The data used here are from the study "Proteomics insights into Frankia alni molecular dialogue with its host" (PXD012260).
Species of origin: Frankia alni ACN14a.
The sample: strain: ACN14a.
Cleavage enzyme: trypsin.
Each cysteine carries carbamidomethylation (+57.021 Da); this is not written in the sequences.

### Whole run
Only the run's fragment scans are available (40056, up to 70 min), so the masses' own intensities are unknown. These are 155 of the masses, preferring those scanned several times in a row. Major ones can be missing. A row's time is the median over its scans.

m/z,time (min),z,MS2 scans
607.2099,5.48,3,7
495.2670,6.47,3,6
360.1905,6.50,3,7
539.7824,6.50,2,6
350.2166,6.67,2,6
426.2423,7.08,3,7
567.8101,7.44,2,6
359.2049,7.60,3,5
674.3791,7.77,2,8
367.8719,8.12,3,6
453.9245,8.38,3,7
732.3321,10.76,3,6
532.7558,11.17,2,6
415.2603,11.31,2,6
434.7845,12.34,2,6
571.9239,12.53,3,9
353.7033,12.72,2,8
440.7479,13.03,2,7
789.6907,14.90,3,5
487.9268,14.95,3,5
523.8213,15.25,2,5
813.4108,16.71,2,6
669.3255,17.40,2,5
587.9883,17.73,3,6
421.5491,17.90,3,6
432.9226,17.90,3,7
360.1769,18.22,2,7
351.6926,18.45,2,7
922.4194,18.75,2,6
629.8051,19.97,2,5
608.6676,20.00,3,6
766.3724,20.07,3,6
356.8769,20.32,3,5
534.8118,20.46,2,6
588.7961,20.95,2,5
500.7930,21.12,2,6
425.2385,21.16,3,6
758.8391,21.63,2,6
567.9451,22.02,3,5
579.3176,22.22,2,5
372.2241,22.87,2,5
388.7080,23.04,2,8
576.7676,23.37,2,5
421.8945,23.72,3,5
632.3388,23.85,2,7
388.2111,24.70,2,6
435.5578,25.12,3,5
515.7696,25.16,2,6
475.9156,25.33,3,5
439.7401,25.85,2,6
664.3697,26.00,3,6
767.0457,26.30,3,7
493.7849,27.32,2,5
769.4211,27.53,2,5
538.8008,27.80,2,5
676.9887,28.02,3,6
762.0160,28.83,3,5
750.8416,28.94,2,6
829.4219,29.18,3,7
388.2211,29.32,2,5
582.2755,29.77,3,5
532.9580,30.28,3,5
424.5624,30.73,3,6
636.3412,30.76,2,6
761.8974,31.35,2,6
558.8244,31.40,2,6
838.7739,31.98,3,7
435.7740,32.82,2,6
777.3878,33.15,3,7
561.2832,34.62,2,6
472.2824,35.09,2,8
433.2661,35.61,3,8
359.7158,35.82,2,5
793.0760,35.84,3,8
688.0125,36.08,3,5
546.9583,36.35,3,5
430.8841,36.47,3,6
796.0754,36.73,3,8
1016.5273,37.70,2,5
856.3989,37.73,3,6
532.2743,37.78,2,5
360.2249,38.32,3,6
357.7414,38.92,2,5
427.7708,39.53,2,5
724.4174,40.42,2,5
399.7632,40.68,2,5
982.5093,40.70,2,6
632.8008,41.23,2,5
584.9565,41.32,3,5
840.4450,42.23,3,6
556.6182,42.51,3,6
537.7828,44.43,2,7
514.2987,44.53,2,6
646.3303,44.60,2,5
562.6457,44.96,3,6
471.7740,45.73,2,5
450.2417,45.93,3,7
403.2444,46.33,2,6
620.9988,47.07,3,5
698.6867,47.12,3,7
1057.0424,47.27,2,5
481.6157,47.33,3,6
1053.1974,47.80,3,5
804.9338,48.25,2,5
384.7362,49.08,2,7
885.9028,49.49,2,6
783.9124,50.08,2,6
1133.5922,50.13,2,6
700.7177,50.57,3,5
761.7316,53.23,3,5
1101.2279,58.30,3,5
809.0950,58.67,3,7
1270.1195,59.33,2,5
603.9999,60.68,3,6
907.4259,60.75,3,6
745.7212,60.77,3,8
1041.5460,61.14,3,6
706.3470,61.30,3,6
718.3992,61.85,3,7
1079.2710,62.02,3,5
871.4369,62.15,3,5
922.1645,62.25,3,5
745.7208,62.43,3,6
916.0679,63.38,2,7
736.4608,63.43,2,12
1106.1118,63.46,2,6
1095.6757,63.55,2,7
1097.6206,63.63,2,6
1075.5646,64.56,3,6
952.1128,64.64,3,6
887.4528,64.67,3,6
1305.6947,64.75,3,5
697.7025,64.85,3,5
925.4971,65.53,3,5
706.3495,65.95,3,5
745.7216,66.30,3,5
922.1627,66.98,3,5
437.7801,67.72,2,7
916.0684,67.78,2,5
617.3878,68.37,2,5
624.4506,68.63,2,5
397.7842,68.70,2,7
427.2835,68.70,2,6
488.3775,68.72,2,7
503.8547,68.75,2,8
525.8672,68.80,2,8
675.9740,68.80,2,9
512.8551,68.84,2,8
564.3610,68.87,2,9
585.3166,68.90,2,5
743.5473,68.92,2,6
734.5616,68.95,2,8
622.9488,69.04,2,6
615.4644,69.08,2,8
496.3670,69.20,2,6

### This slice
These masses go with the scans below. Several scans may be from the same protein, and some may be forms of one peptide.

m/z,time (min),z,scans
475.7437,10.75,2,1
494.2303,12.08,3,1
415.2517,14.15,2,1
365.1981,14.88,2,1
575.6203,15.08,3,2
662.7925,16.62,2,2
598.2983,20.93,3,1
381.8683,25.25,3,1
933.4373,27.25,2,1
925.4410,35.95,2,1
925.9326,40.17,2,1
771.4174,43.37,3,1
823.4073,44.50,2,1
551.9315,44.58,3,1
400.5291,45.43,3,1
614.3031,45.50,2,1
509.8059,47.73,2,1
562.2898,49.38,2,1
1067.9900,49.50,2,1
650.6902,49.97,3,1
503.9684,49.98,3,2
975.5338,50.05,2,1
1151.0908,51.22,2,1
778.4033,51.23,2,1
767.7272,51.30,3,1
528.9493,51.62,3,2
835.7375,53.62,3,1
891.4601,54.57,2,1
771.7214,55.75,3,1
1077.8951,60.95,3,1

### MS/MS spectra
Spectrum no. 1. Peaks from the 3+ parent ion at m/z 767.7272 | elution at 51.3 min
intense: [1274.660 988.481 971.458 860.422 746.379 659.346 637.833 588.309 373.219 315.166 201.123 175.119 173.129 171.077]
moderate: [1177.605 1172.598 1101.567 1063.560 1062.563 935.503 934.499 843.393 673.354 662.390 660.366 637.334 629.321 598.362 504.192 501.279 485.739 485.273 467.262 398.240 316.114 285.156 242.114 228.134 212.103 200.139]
Assignment: SINLGIVSTDEAIQNSASQPTR [99%]
Source protein: Uncharacterized protein (FRAAL4357, Q0RHM7)
Peak identities: a2 173.129 | y1 175.119 | int IN-CO 200.139 | b2 201.123 | int IN 228.134 | int NLG 285.156 | b3 315.166 | int DEA 316.114 | y3 373.219 | int INLG 398.240 | b5-H2O 467.262 | b5 485.273 | y9-H2O++ 485.739 | y4 501.279 | y5 588.309 | y6 659.346 | y7 746.379 | y8-NH3 843.393 | y8 860.422 | y9-NH3 971.458 | y9 988.481 | y10 1101.567 | y11 1172.598

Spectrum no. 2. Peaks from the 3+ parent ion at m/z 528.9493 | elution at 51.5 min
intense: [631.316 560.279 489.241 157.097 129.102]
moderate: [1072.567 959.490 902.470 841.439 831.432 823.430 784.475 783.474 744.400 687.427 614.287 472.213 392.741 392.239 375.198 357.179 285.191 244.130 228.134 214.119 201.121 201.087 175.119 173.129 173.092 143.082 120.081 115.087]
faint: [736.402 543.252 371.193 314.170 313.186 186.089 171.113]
Assignment: GVGVAELGASIAANAER [99%]
Source protein: Uncharacterized protein (FRAAL6286, Q0RCB8)
Peak identities: int AA-CO 115.087 | a2 129.102 | int AA 143.082 | b2 157.097 | int VA 171.113 | int AE-CO 173.092 | int SI-CO 173.129 | y1 175.119 | int AN 186.089 | int AE 201.087 | int SI 201.121 | b3 214.119 | int GVA 228.134 | a4 285.191 | b4 313.186 | int AEL 314.170 | int GVAE 357.179 | int AELG 371.193 | y3 375.198 | y4-NH3 472.213 | y4 489.241 | y5-NH3 543.252 | y5 560.279 | y6-NH3 614.287 | y6 631.316 | b9-H2O 736.402 | y7 744.400 | b10-H2O 823.430 | y8 831.432 | b10 841.439 | y9 902.470 | y10 959.490 | y11 1072.567

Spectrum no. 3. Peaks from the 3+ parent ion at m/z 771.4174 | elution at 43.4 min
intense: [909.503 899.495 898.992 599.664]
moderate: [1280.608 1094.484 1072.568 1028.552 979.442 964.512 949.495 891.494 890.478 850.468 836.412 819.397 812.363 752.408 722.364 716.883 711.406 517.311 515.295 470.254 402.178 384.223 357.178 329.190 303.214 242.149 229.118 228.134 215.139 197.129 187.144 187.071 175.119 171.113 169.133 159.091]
Assignment: AALGAMPPVAGPPAPARPGDGLTAR picked at isotope +1 [90%]
Source protein: Two-component system regulator (FRAAL1659, Q0RQ63)
Peak identities: y1 175.119 | int VAG 228.134 | int ALG 242.149 | y3-H2O 329.190 | b5 384.223 | y5 517.311 | y15++ 716.883 | y16++ 752.408 | y18++ 850.468 | y19-NH3++ 890.478 | y19++ 898.992 | y19++ isotope 899.495 | y20++ 964.512 | y22++ 1028.552

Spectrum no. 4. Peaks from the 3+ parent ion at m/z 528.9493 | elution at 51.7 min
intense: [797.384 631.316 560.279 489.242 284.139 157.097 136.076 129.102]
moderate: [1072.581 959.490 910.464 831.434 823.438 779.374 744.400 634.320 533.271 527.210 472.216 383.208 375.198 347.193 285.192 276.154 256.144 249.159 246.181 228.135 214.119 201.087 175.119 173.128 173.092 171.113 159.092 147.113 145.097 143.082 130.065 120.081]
The same precursor as scan 2 and at about the same time. Shared peaks include that scan's y3, y4, y5, y6, y7, y8, y10 and y11.
Assignment: GVGVAELGASIAANAER [99%]
Source protein: Uncharacterized protein (FRAAL6286, Q0RCB8)
Peak identities: a2 129.102 | int AA 143.082 | b2 157.097 | int VA 171.113 | y1 175.119 | int AE 201.087 | b3 214.119 | int GVA 228.135 | y3 375.198 | y4-NH3 472.216 | y4 489.242 | y5 560.279 | y6 631.316 | y7 744.400 | b10-H2O 823.438 | y8 831.434 | y10 959.490 | y11 1072.581
Another precursor seems to contribute: TAESSSILYTWAEK, charge 3, m/z 529.26; its peaks: y1 147.113 | b2 173.092 | y2 276.154 | y3 347.193 | y4 533.271 | y5 634.320 | y6 797.384 | y7 910.464

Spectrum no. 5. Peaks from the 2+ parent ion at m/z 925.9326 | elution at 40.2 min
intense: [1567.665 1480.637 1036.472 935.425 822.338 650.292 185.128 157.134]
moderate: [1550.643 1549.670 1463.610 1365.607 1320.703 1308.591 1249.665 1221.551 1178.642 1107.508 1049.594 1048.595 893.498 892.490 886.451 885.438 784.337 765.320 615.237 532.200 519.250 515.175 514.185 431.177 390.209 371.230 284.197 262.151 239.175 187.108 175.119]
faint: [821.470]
Assignment: ALVSN[Deamidated]GSNATIGDMEQSR [99%]
Source protein: Uncharacterized protein (FRAAL4357, Q0RHM7)
Peak identities: a2 157.134 | y1 175.119 | b2 185.128 | int VS 187.108 | y2 262.151 | b3 284.197 | b4 371.230 | y3 390.209 | y4 519.250 | y5 650.292 | y6 765.320 | y15++ 784.337 | y7 822.338 | y8 935.425 | y9 1036.472 | y10 1107.508 | y11 1221.551 | y12 1308.591 | y13 1365.607 | y14-NH3 1463.610 | y14 1480.637 | y15-H2O 1549.670 | y15-NH3 1550.643 | y15 1567.665

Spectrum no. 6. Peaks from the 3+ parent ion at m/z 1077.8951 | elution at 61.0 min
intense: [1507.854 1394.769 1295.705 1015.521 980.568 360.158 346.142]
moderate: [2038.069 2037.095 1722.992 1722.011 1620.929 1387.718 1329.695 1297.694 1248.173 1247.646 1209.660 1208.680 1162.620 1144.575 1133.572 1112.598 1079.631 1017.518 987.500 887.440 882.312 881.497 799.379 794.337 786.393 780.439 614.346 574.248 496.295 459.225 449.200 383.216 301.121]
Assignment: DVMLDYGITSVEDATLLVSEVVTNAVLHAR picked at isotope +1 [99%]
Source protein: PPM-type phosphatase domain-containing protein (FRAAL1846, Q0RPN4)
Peak identities: b3 346.142 | int MLD 360.158 | y3 383.216 | int LDYG 449.200 | b4 459.225 | y4 496.295 | b5 574.248 | y7 780.439 | b7 794.337 | y8 881.497 | y9 980.568 | y10 1079.631 | y22++ 1162.620 | y11 1208.680 | y12 1295.705 | y13 1394.769 | y14 1507.854 | y15 1620.929 | y16 1722.011 | y19 2037.095

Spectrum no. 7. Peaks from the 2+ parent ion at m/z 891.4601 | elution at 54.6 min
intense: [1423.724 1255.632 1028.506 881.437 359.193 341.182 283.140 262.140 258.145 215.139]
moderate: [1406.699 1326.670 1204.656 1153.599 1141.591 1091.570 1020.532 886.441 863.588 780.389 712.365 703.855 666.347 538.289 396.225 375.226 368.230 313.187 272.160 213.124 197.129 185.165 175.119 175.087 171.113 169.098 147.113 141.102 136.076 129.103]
Assignment: SGLTPANLFTNQYIDK [99%]
Source protein: Uncharacterized protein (FRAAL4357, Q0RHM7)
Peak identities: y1-H2O 129.103 | immonium Y 136.076 | int PA-CO 141.102 | y1 147.113 | int PA 169.098 | int GL 171.113 | int LT-H2O 197.129 | int LT 215.139 | b3 258.145 | y2 262.140 | int GLT 272.160 | int PAN 283.140 | b4-H2O 341.182 | b4 359.193 | y3 375.226 | int PANL 396.225 | y4 538.289 | y5 666.347 | y12-NH3++ 703.855 | y12++ 712.365 | y6 780.389 | y7 881.437 | y8 1028.506 | y9 1141.591 | y10 1255.632 | y11 1326.670 | y12-NH3 1406.699 | y12 1423.724

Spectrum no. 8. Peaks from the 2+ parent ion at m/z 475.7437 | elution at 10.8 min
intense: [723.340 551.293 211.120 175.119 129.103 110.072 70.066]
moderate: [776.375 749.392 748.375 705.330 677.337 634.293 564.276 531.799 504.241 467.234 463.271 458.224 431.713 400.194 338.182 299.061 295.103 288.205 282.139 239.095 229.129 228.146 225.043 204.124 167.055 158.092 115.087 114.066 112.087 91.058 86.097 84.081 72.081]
Assignment: ARGDSFAAR [99%]
Source protein: PPM-type phosphatase domain-containing protein (FRAAL1846, Q0RPN4)
Peak identities: immonium R-NH3 112.087 | y1-NH3 158.092 | y1 175.119 | b2-NH3 211.120 | b2 228.146 | y2-NH3 229.129 | b4 400.194 | y8-NH3++ 431.713 | precursor-NH3++ 467.234 | y5 551.293 | b6 634.293 | a7 677.337 | b7 705.330 | y7 723.340 | a8 748.375 | b8 776.375

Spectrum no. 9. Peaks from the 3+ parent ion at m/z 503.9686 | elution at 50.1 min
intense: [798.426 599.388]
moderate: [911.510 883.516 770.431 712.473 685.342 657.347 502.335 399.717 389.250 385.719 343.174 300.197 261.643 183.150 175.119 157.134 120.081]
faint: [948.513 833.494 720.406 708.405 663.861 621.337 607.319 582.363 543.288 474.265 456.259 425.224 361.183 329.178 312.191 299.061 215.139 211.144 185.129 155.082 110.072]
Assignment: GRPGGPYLIPLTLR [99%]
Source protein: Uncharacterized protein (FRAAL6286, Q0RCB8)
Peak identities: int PG 155.082 | y1 175.119 | int IP-CO 183.150 | int IP 211.144 | int LT 215.139 | b6++ 261.643 | y5++ 300.197 | int PLT 312.191 | b7++ 343.174 | y3 389.250 | b8++ 399.717 | b5 425.224 | b9++ 456.259 | y4 502.335 | y5-NH3 582.363 | y5 599.388 | a7 657.347 | b7 685.342 | y6 712.473 | a8 770.431 | b8 798.426 | a9 883.516 | b9 911.510
Another precursor seems to contribute: AILAGHDIVFLGER, charge 3, m/z 504.28; its peaks: b2 185.129 | y3 361.183 | y4 474.265 | y5 621.337 | y6 720.406 | y7 833.494 | y8 948.513

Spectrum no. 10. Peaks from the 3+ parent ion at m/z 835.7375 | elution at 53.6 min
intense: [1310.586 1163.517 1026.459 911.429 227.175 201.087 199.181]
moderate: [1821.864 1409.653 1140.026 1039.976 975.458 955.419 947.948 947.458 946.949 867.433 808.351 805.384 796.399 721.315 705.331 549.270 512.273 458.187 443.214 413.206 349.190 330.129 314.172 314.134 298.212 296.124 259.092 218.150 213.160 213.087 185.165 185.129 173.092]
Assignment: ILAEEGAPDTVVFHAFSGDAEMAK [99%]
Source protein: Uncharacterized protein (FRAAL6286, Q0RCB8)
Peak identities: int AE-CO 173.092 | int LA 185.129 | a2 199.181 | int AE 201.087 | int PD 213.087 | y2 218.150 | b2 227.175 | int EE 259.092 | int PDT-H2O 296.124 | b3 298.212 | int PDT 314.134 | int LAE 314.172 | int AEE 330.129 | y3 349.190 | int PDTV 413.206 | int LAEE 443.214 | int PDTVV 512.273 | y5 549.270 | y13++ 705.331 | y7 721.315 | y15++ 805.384 | y8 808.351 | y17++ 911.429 | y18++ 946.949 | y9 955.419 | y19++ 975.458 | y10 1026.459 | y20++ 1039.976 | y22++ 1140.026 | y11 1163.517 | y12 1310.586 | y13 1409.653 | y17 1821.864

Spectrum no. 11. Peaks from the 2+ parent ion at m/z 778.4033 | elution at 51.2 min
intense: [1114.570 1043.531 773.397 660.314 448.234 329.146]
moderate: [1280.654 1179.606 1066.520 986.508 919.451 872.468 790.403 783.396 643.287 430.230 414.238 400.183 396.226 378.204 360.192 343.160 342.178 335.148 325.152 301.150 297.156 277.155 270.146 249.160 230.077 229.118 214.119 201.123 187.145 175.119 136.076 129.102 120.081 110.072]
Assignment: IDGGVAGNVIPDLCR [90%]
Source protein: Succinyl-diaminopimelate desuccinylase (dapE, Q0RCS8)
Peak identities: y1 175.119 | a2 201.123 | int NV 214.119 | b2 229.118 | int DGG 230.077 | b4-H2O 325.152 | int DGGV 329.146 | y2 335.148 | int VAGN 342.178 | b4 343.160 | y3 448.234 | y5-NH3 643.287 | y5 660.314 | y6 773.397 | b9 783.396 | y7 872.468 | y8 986.508 | y9 1043.531 | y10 1114.570
Another precursor seems to contribute: IYTIFEGTSEIQR, charge 2, m/z 778.90; its peaks: b2 277.155 | b3 378.204 | y7 790.403 | y8 919.451 | y9 1066.520 | y10 1179.606 | y11 1280.654

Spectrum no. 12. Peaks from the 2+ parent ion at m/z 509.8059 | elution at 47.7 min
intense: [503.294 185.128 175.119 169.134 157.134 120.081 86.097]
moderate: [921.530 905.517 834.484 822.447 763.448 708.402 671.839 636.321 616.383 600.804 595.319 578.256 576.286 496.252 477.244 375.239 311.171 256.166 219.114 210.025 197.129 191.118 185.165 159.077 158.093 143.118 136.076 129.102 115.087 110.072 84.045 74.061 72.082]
Assignment: LAAFLGAVTR [99%]
Source protein: Transcriptional regulator (FRAAL1981, Q0RPA2)
Peak identities: immonium V 72.082 | immonium T 74.061 | immonium L/I 86.097 | immonium F 120.081 | a2 157.134 | y1-NH3 158.093 | y1 175.119 | b2 185.128 | int AF-CO 191.118 | int AF 219.114 | b3 256.166 | y3 375.239 | y5 503.294 | y6 616.383 | y7 763.448 | y8 834.484 | y9 905.517

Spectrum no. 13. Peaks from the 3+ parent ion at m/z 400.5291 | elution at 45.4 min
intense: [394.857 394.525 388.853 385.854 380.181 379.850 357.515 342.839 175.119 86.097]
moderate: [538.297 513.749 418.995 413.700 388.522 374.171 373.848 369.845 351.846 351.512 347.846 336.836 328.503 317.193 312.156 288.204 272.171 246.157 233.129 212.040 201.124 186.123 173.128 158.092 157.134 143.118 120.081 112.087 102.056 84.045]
Assignment: unassigned

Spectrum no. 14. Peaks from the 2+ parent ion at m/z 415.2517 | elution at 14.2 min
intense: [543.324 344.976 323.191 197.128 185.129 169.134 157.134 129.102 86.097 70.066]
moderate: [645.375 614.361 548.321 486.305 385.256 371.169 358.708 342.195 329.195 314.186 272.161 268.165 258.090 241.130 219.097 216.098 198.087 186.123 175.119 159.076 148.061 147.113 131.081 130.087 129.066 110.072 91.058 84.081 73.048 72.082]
Assignment: LAPCLKK [95%]
Source protein: Uncharacterized protein (FRAAL4357, Q0RHM7)
Peak identities: immonium P 70.066 | immonium K-NH3 84.081 | immonium L/I 86.097 | y1-H2O 129.102 | y1-NH3 130.087 | y1 147.113 | a2 157.134 | b2 185.129 | y5++ 323.191 | b6++ 342.195 | y6++ 358.708 | y4 548.321 | y5 645.375
Another precursor seems to contribute: AGSAGTPLR, charge 2, m/z 415.23; its peaks: b2 129.066 | y1 175.119 | b3 216.098 | y3 385.256 | y4 486.305 | y5 543.324 | y6 614.361

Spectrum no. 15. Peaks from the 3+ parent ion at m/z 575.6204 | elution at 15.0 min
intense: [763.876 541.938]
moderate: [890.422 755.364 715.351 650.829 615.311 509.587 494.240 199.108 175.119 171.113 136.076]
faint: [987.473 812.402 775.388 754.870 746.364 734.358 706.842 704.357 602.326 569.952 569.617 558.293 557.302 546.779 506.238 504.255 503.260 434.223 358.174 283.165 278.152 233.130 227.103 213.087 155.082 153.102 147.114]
Assignment: TPPEAHAAQQESFRR [99%]
Source protein: Uncharacterized protein (FRAAL6286, Q0RCB8)
Peak identities: a2 171.113 | y1 175.119 | b2 199.108 | int PE 227.103 | b3-H2O 278.152 | y4++ 283.165 | int PEAHA 506.238 | y13+++ 509.587 | y14+++ 541.938 | y9++ 546.779 | precursor-H2O+++ 569.617 | precursor-H2O+++ isotope 569.952 | y10++ 615.311 | y11++ 650.829 | y12-NH3++ 706.842 | y12++ 715.351 | y13-H2O++ 754.870 | y13-NH3++ 755.364 | y13++ 763.876 | y14++ 812.402

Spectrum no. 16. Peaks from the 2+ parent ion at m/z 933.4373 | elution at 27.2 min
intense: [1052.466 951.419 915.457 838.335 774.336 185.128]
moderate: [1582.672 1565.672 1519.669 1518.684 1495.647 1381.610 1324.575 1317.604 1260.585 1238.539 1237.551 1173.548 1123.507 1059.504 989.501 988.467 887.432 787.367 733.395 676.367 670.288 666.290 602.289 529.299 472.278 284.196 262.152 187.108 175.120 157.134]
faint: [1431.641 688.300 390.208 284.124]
Against scan 5, the neutral mass is about 15.01 Da heavier. The peaks in common include scan 5's b2, b3, y1, y2 and y3. Shifted by that mass: scan 5's y14 to 1495.647, y15 to 1582.672.
Assignment: ALVSNGSNATIGDM[Oxidation]EQSR [99%]
Source protein: Uncharacterized protein (FRAAL4357, Q0RHM7)
Peak identities: a2 157.134 | y1 175.120 | b2 185.128 | int VS 187.108 | y2 262.152 | b3 284.196 | y3 390.208 | y5-CH4SO 602.289 | y5 666.290 | y7-CH4SO 774.336 | y7 838.335 | b10 915.457 | y8 951.419 | y9-CH4SO 988.467 | y9 1052.466 | y10-CH4SO 1059.504 | y10 1123.507 | y11-CH4SO 1173.548 | y11 1237.551 | y12-CH4SO 1260.585 | y13-CH4SO 1317.604 | y12 1324.575 | y13 1381.610 | y14-CH4SO 1431.641 | y14 1495.647 | y15-CH4SO 1518.684 | y15-NH3 1565.672 | y15 1582.672

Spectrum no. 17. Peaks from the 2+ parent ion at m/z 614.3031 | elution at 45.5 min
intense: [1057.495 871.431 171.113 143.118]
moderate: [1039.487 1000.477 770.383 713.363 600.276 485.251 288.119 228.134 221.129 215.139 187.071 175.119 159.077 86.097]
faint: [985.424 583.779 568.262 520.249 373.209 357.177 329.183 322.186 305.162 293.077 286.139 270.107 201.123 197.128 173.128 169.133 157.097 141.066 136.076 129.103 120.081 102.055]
Assignment: AVGETGLDYFR [99%]
Source protein: Uncharacterized protein (FRAAL6286, Q0RCB8)
Peak identities: immonium L/I 86.097 | immonium E 102.055 | immonium F 120.081 | int VG-CO 129.103 | immonium Y 136.076 | int TG-H2O 141.066 | a2 143.118 | int VG 157.097 | int TG 159.077 | b2 171.113 | y1 175.119 | int GE 187.071 | b3 228.134 | int GET-H2O 270.107 | int VGE 286.139 | int GET 288.119 | y2-NH3 305.162 | y2 322.186 | a4 329.183 | b4 357.177 | y3 485.251 | y9-H2O++ 520.249 | y4 600.276 | y5 713.363 | y6 770.383 | y7 871.431 | y8 1000.477 | y9-H2O 1039.487 | y9 1057.495

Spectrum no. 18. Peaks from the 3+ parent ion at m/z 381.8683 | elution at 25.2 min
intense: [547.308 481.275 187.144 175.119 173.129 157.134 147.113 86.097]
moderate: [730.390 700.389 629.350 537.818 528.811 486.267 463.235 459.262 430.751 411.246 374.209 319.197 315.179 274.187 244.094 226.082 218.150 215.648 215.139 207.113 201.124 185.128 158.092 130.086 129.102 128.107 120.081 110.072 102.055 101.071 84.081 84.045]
Assignment: TVENAFAHVR [99%]
Source protein: Succinyl-diaminopimelate desuccinylase (dapE, Q0RCS8)
Peak identities: immonium E-H2O 84.045 | immonium E 102.055 | immonium H 110.072 | immonium F 120.081 | y1-NH3 158.092 | a2 173.129 | y1 175.119 | b2 201.124 | y2 274.187 | y5++ 315.179 | y3 411.246 | y8-H2O++ 463.235 | y5 629.350 | y6 700.389

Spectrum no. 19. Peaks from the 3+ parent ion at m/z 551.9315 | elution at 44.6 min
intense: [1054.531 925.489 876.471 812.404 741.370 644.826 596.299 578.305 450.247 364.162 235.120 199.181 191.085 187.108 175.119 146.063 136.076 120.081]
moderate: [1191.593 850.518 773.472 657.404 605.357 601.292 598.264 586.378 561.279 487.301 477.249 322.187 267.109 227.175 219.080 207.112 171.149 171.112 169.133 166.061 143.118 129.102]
Assignment: MSFPHELAYQQFR [99%]
Source protein: PPM-type phosphatase domain-containing protein (FRAAL1846, Q0RPN4)
Peak identities: immonium F 120.081 | immonium Y 136.076 | y1 175.119 | a2 191.085 | b2 219.080 | int PH 235.120 | int HE 267.109 | y2 322.187 | int PHE 364.162 | y3 450.247 | int PHEL 477.249 | y4-NH3 561.279 | y4 578.305 | y9++ 596.299 | y10++ 644.826 | y5 741.370 | y6 812.404 | y7 925.489 | y8 1054.531 | y9 1191.593

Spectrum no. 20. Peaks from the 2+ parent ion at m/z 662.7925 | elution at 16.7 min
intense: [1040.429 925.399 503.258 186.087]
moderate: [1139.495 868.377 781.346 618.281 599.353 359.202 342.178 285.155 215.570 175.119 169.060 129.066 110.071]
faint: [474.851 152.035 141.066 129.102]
Assignment: GQVDGSYDGSPSR [99%]
Source protein: Uncharacterized protein (FRAAL4357, Q0RHM7)
Peak identities: b2-NH3 169.060 | y1 175.119 | b2 186.087 | b3 285.155 | y3-NH3 342.178 | y3 359.202 | y5 503.258 | y6 618.281 | y7 781.346 | y8 868.377 | y9 925.399 | y10 1040.429 | y11 1139.495

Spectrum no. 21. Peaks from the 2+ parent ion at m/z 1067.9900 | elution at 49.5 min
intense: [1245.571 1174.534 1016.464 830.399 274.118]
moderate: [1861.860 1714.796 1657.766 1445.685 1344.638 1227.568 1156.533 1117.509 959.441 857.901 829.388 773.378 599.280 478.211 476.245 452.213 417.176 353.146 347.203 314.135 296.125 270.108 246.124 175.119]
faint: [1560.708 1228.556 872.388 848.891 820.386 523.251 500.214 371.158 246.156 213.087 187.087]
Assignment: SWFGPDTVAGTGEGPAEETAR [99%]
Source protein: PPM-type phosphatase domain-containing protein (FRAAL1846, Q0RPN4)
Peak identities: y1 175.119 | int PD 213.087 | a2 246.124 | y2 246.156 | int GPD 270.108 | b2 274.118 | int PDT-H2O 296.125 | int PDT 314.135 | y3 347.203 | int GPDT 371.158 | int FGPD 417.176 | y4 476.245 | b4 478.211 | y7 773.378 | y17-H2O++ 820.386 | y17++ 829.388 | y8 830.399 | y18-H2O++ 848.891 | y18++ 857.901 | b8-H2O 872.388 | y9 959.441 | y10 1016.464 | y11 1117.509 | y12-H2O 1156.533 | y12 1174.534 | y13-H2O 1227.568 | y13 1245.571 | y14 1344.638 | y15 1445.685 | y16 1560.708 | y17 1657.766 | y18 1714.796 | y19 1861.860

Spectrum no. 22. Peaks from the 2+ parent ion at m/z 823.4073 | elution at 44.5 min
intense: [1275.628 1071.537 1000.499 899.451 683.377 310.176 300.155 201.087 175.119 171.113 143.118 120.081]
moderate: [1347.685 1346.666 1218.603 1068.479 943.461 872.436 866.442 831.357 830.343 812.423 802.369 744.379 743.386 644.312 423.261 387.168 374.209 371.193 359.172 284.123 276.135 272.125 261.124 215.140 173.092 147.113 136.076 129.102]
Assignment: VAEAGFATSEPYIYK [99%]
Source protein: Uncharacterized protein (FRAAL4357, Q0RHM7)
Peak identities: immonium F 120.081 | y1-H2O 129.102 | immonium Y 136.076 | a2 143.118 | y1 147.113 | b2 171.113 | int AT 173.092 | int AE 201.087 | int PY 261.124 | int AEA 272.125 | int AGF 276.135 | b3 300.155 | y2 310.176 | b4 371.193 | int PYI 374.209 | y3 423.261 | y5 683.377 | y6 812.423 | y7 899.451 | y8 1000.499 | y9 1071.537 | y10 1218.603 | y11 1275.628 | y12 1346.666

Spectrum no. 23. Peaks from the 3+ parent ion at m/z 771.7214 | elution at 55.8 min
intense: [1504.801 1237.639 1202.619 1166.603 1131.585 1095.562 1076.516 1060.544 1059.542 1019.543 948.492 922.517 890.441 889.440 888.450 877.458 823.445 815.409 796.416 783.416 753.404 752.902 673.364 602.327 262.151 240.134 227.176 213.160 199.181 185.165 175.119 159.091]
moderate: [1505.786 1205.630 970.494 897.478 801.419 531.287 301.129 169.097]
Assignment: ASVWNYSPGLAAFAVQTMKDR picked at isotope +1 [85%]
Source protein: Uncharacterized protein (FRAAL4357, Q0RHM7)
Peak identities: immonium W 159.091 | y1 175.119 | b3-H2O 240.134 | y14++ 752.902 | y14++ isotope 753.404 | y15++ 796.416 | y7 877.458 | y8 948.492 | y9 1095.562 | y10 1166.603 | y11 1237.639 | y14 1504.801

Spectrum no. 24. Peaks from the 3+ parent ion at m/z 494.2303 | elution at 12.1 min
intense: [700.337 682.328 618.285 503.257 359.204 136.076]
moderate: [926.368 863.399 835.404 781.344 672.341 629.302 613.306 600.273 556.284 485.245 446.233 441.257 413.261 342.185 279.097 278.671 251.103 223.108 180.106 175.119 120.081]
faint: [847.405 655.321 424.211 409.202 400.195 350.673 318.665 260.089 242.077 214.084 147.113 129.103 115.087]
Against scan 20, the neutral mass is about 156.10 Da heavier. Shared peaks include scan 20's y1, y3, y5, y6 and y7. Shifted by that mass: that scan's b2 to 342.185 (b3 here), b3 to 441.257 (b4 here).
Assignment: RGQVDGSYDGSPSR [99%]
Source protein: Uncharacterized protein (FRAAL4357, Q0RHM7)
Peak identities: immonium Y 136.076 | y1 175.119 | y3++ 180.106 | int SY-CO 223.108 | int DGS-H2O 242.077 | int SY 251.103 | int DGS 260.089 | int YD 279.097 | b3 342.185 | b7++ 350.673 | y3 359.204 | a4 413.261 | b4 441.257 | y4 446.233 | y5-H2O 485.245 | y5 503.257 | b5 556.284 | y6-H2O 600.273 | b6 613.306 | y6 618.285 | a7 672.341 | b7-H2O 682.328 | b7 700.337 | y7 781.344 | a8 835.404 | b8 863.399

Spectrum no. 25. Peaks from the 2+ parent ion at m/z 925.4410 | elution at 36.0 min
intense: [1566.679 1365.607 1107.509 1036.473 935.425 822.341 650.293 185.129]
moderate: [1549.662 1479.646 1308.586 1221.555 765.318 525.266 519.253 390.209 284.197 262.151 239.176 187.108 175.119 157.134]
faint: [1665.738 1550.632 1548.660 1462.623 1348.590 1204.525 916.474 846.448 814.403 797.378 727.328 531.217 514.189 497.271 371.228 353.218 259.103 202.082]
Relative to scan 5, this peptide measures about 0.98 Da lighter. Shared peaks include scan 5's y6, y7, y8, y9, y10, y11, y12 and y13. Moved by the same mass: that scan's y14 to 1479.646, y15 to 1566.679.
Assignment: ALVSNGSNATIGDMEQSR [99%]
Source protein: Uncharacterized protein (FRAAL4357, Q0RHM7)
Peak identities: a2 157.134 | y1 175.119 | b2 185.129 | int VS 187.108 | int SN 202.082 | int SNG 259.103 | y2 262.151 | b3 284.197 | b4-H2O 353.218 | b4 371.228 | y3 390.209 | y4 519.253 | b6-NH3 525.266 | y5 650.293 | y6 765.318 | b9-NH3 797.378 | b9 814.403 | y7 822.341 | y8 935.425 | y9 1036.473 | y10 1107.509 | y11-NH3 1204.525 | y11 1221.555 | y12 1308.586 | y13-NH3 1348.590 | y13 1365.607 | y14-NH3 1462.623 | y14 1479.646 | y15-H2O 1548.660 | y15-NH3 1549.662 | y15 1566.679 | y16 1665.738

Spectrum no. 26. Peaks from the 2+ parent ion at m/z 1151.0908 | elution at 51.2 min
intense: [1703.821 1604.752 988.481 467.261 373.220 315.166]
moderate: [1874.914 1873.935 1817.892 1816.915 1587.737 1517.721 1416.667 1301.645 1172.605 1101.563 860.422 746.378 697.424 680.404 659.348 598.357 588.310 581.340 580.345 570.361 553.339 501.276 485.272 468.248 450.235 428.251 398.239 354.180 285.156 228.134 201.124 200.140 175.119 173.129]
The same neutral mass as scan 1, in a different charge state and at about the same time. Shared peaks include that scan's y4, y5, y6, y7, y8, y9, y10 and y11.
Assignment: SINLGIVSTDEAIQNSASQPTR [99%]
Source protein: Uncharacterized protein (FRAAL4357, Q0RHM7)
Peak identities: a2 173.129 | y1 175.119 | int IN-CO 200.140 | b2 201.124 | int IN 228.134 | int NLG 285.156 | b3 315.166 | y3 373.220 | int INLG 398.239 | b4 428.251 | b5-H2O 467.261 | b5-NH3 468.248 | b5 485.272 | y4 501.276 | a6 570.361 | b6-H2O 580.345 | y5 588.310 | b6 598.357 | y6 659.348 | b7-NH3 680.404 | b7 697.424 | y7 746.378 | y8 860.422 | y9 988.481 | y10 1101.563 | y11 1172.605 | y12 1301.645 | y13 1416.667 | y14 1517.721 | y15-NH3 1587.737 | y15 1604.752 | y16 1703.821 | y17 1816.915 | y18 1873.935

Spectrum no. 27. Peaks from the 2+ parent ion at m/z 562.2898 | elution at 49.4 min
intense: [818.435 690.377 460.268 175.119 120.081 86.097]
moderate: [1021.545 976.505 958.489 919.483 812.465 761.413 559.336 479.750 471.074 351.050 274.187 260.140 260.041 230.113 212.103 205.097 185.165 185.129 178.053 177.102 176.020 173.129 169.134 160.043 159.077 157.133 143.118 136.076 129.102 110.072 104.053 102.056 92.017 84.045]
Assignment: FGTGAMVWVR [99%]
Source protein: PPM-type phosphatase domain-containing protein (FRAAL1846, Q0RPN4)
Peak identities: immonium M 104.053 | immonium F 120.081 | int GT 159.077 | y1 175.119 | a2 177.102 | b2 205.097 | int TGA-H2O 212.103 | int TGA 230.113 | y2 274.187 | y3 460.268 | y9-H2O++ 479.750 | y4 559.336 | y5 690.377 | y6 761.413 | y7 818.435 | y8 919.483 | y9-H2O 958.489 | y9 976.505

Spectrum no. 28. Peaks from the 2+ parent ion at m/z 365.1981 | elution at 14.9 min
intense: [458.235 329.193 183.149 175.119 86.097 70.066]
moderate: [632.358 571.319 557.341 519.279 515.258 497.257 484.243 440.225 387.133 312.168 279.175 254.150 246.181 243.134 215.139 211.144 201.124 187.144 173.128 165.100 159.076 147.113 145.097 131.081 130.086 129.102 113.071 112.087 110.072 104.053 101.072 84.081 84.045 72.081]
Assignment: ASLEPGR [99%]
Source protein: PPM-type phosphatase domain-containing protein (FRAAL1846, Q0RPN4)
Peak identities: immonium P 70.066 | immonium E-H2O 84.045 | immonium L/I 86.097 | immonium R-NH3 112.087 | a2 131.081 | b2 159.076 | int SL-CO 173.128 | y1 175.119 | int SL 201.124 | int LE-CO 215.139 | int LE 243.134 | b3-H2O 254.150 | y3-NH3 312.168 | y3 329.193 | y4-H2O 440.225 | y4 458.235 | y5 571.319

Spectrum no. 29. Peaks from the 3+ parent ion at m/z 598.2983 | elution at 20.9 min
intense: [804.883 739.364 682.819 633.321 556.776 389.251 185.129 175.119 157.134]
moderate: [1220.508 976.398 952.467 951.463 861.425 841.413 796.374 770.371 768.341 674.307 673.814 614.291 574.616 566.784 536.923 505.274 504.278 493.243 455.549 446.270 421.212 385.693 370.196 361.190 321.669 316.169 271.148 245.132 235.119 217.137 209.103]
Assignment: ALMIHDRDAHEDTLR [99%]
Source protein: Uncharacterized protein (FRAAL6286, Q0RCB8)
Peak identities: a2 157.134 | y1 175.119 | b2 185.129 | int AH 209.103 | int LM-CO 217.137 | int LM 245.132 | b3 316.169 | y6++ 385.693 | y3 389.251 | y7++ 421.212 | y12+++ 493.243 | y4 504.278 | y13+++ 536.923 | y9++ 556.776 | y14+++ 574.616 | y10++ 614.291 | y5 633.321 | y11-H2O++ 673.814 | y11-NH3++ 674.307 | y11++ 682.819 | y12++ 739.364 | y13-NH3++ 796.374 | y13++ 804.883 | y7 841.413 | y14++ 861.425 | b8 952.467

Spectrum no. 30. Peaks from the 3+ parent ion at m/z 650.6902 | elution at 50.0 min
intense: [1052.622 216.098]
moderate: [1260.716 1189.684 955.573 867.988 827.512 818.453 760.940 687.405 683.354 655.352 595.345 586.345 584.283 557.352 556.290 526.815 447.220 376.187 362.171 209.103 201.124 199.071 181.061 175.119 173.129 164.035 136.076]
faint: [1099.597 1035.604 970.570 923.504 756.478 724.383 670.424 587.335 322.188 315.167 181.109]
Assignment: SQVDFLAHPQAANGLIIR [99%]
Source protein: Uncharacterized protein (FRAAL4357, Q0RHM7)
Peak identities: y1 175.119 | int AH-CO 181.109 | b2-NH3 199.071 | int AH 209.103 | b2 216.098 | b3 315.167 | int LAH 322.188 | int VDF 362.171 | int DFL 376.187 | y10++ 526.815 | y11++ 595.345 | y13++ 687.405 | y7 756.478 | y14++ 760.940 | y15++ 818.453 | y8 827.512 | y16++ 867.988 | y17-NH3++ 923.504 | y9 955.573 | y10-NH3 1035.604 | y10 1052.622 | y11 1189.684 | y12 1260.716

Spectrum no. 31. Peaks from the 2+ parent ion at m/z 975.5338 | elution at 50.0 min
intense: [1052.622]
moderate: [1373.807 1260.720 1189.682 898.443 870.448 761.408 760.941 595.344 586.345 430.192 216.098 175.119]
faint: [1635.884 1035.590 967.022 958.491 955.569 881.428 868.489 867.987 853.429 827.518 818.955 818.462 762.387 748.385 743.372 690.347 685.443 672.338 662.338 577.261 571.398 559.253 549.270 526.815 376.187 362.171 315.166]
The same neutral mass as scan 30, at another charge and at about the same time. The peaks in common include scan 30's y9, y10, y10++, y11, y11++, y12, y14++ and y16++.
Assignment: SQVDFLAHPQAANGLIIR [99%]
Source protein: Uncharacterized protein (FRAAL4357, Q0RHM7)
Peak identities: y1 175.119 | b2 216.098 | b3 315.166 | int VDF 362.171 | int DFL 376.187 | b4 430.192 | y10++ 526.815 | a5 549.270 | b5-H2O 559.253 | y5 571.398 | b5 577.261 | y11++ 595.344 | b6-H2O 672.338 | y6 685.443 | b6 690.347 | b7-H2O 743.372 | y14++ 760.941 | y8 827.518 | y16++ 867.987 | y16++ isotope 868.489 | a8 870.448 | b8 898.443 | y9 955.569 | precursor-NH3++ 967.022 | y10-NH3 1035.590 | y10 1052.622 | y11 1189.682 | y12 1260.720 | y13 1373.807

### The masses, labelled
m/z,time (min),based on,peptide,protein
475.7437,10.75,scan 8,ARGDSFAAR,PPM-type phosphatase domain-containing protein (Q0RPN4)
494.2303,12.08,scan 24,RGQVDGSYDGSPSR,Uncharacterized protein (Q0RHM7)
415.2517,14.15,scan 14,LAPCLKK,Uncharacterized protein (Q0RHM7)
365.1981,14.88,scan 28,ASLEPGR,PPM-type phosphatase domain-containing protein (Q0RPN4)
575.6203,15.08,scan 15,TPPEAHAAQQESFRR,Uncharacterized protein (Q0RCB8)
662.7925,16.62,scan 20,GQVDGSYDGSPSR,Uncharacterized protein (Q0RHM7)
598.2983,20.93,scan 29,ALMIHDRDAHEDTLR,Uncharacterized protein (Q0RCB8)
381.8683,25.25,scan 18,TVENAFAHVR,dapE
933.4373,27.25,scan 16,ALVSNGSNATIGDM[Oxidation]EQSR,Uncharacterized protein (Q0RHM7)
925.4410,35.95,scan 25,ALVSNGSNATIGDMEQSR,Uncharacterized protein (Q0RHM7)
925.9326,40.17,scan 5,ALVSN[Deamidated]GSNATIGDMEQSR,Uncharacterized protein (Q0RHM7)
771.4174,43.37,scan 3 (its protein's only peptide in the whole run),AALGAMPPVAGPPAPARPGDGLTAR picked at isotope +1,Two-component system regulator (Q0RQ63) (rests on one peptide)
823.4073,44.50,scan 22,VAEAGFATSEPYIYK,Uncharacterized protein (Q0RHM7)
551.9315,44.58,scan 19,MSFPHELAYQQFR,PPM-type phosphatase domain-containing protein (Q0RPN4)
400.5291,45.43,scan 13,unknown,-
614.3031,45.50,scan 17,AVGETGLDYFR,Uncharacterized protein (Q0RCB8)
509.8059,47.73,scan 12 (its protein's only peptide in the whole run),LAAFLGAVTR,Transcriptional regulator (Q0RPA2) (rests on one peptide)
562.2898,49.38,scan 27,FGTGAMVWVR,PPM-type phosphatase domain-containing protein (Q0RPN4)
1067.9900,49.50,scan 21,SWFGPDTVAGTGEGPAEETAR,PPM-type phosphatase domain-containing protein (Q0RPN4)
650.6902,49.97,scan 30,SQVDFLAHPQAANGLIIR,Uncharacterized protein (Q0RHM7)
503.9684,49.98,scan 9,GRPGGPYLIPLTLR,Uncharacterized protein (Q0RCB8)
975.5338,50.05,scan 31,SQVDFLAHPQAANGLIIR,Uncharacterized protein (Q0RHM7)
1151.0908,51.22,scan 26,SINLGIVSTDEAIQNSASQPTR,Uncharacterized protein (Q0RHM7)
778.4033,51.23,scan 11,IDGGVAGNVIPDLCR,dapE
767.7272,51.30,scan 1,SINLGIVSTDEAIQNSASQPTR,Uncharacterized protein (Q0RHM7)
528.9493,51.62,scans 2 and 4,GVGVAELGASIAANAER,Uncharacterized protein (Q0RCB8)
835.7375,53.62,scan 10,ILAEEGAPDTVVFHAFSGDAEMAK,Uncharacterized protein (Q0RCB8)
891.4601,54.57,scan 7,SGLTPANLFTNQYIDK,Uncharacterized protein (Q0RHM7)
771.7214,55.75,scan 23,ASVWNYSPGLAAFAVQTMKDR picked at isotope +1,Uncharacterized protein (Q0RHM7)
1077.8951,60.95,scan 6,DVMLDYGITSVEDATLLVSEVVTNAVLHAR picked at isotope +1,PPM-type phosphatase domain-containing protein (Q0RPN4)

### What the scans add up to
- Scans 1, 5, 7, 14, 16, 20, 22, 23, 24, 25, 26, 30 and 31: 9 peptides of Uncharacterized protein (FRAAL4357, Q0RHM7). These scans cover residues 133-154, 210-223, 231-245, 283-289, 297-314, 321-359 and 380-395 of its 400 residues.
- Scans 2, 4, 9, 10, 15, 17 and 29: 6 peptides of Uncharacterized protein (FRAAL6286, Q0RCB8). These scans cover residues 89-114, 125-163, 214-227 and 234-250 of its 255 residues.
- Scans 6, 8, 19, 21, 27 and 28: 6 peptides of PPM-type phosphatase domain-containing protein (FRAAL1846, Q0RPN4). These scans cover residues 92-101, 161-173, 526-555, 610-639 and 646-652 of its 753 residues.
- Scans 11 and 18: 2 peptides of Succinyl-diaminopimelate desuccinylase (dapE, Q0RCS8). These scans cover residues 236-250 and 262-271 of its 363 residues.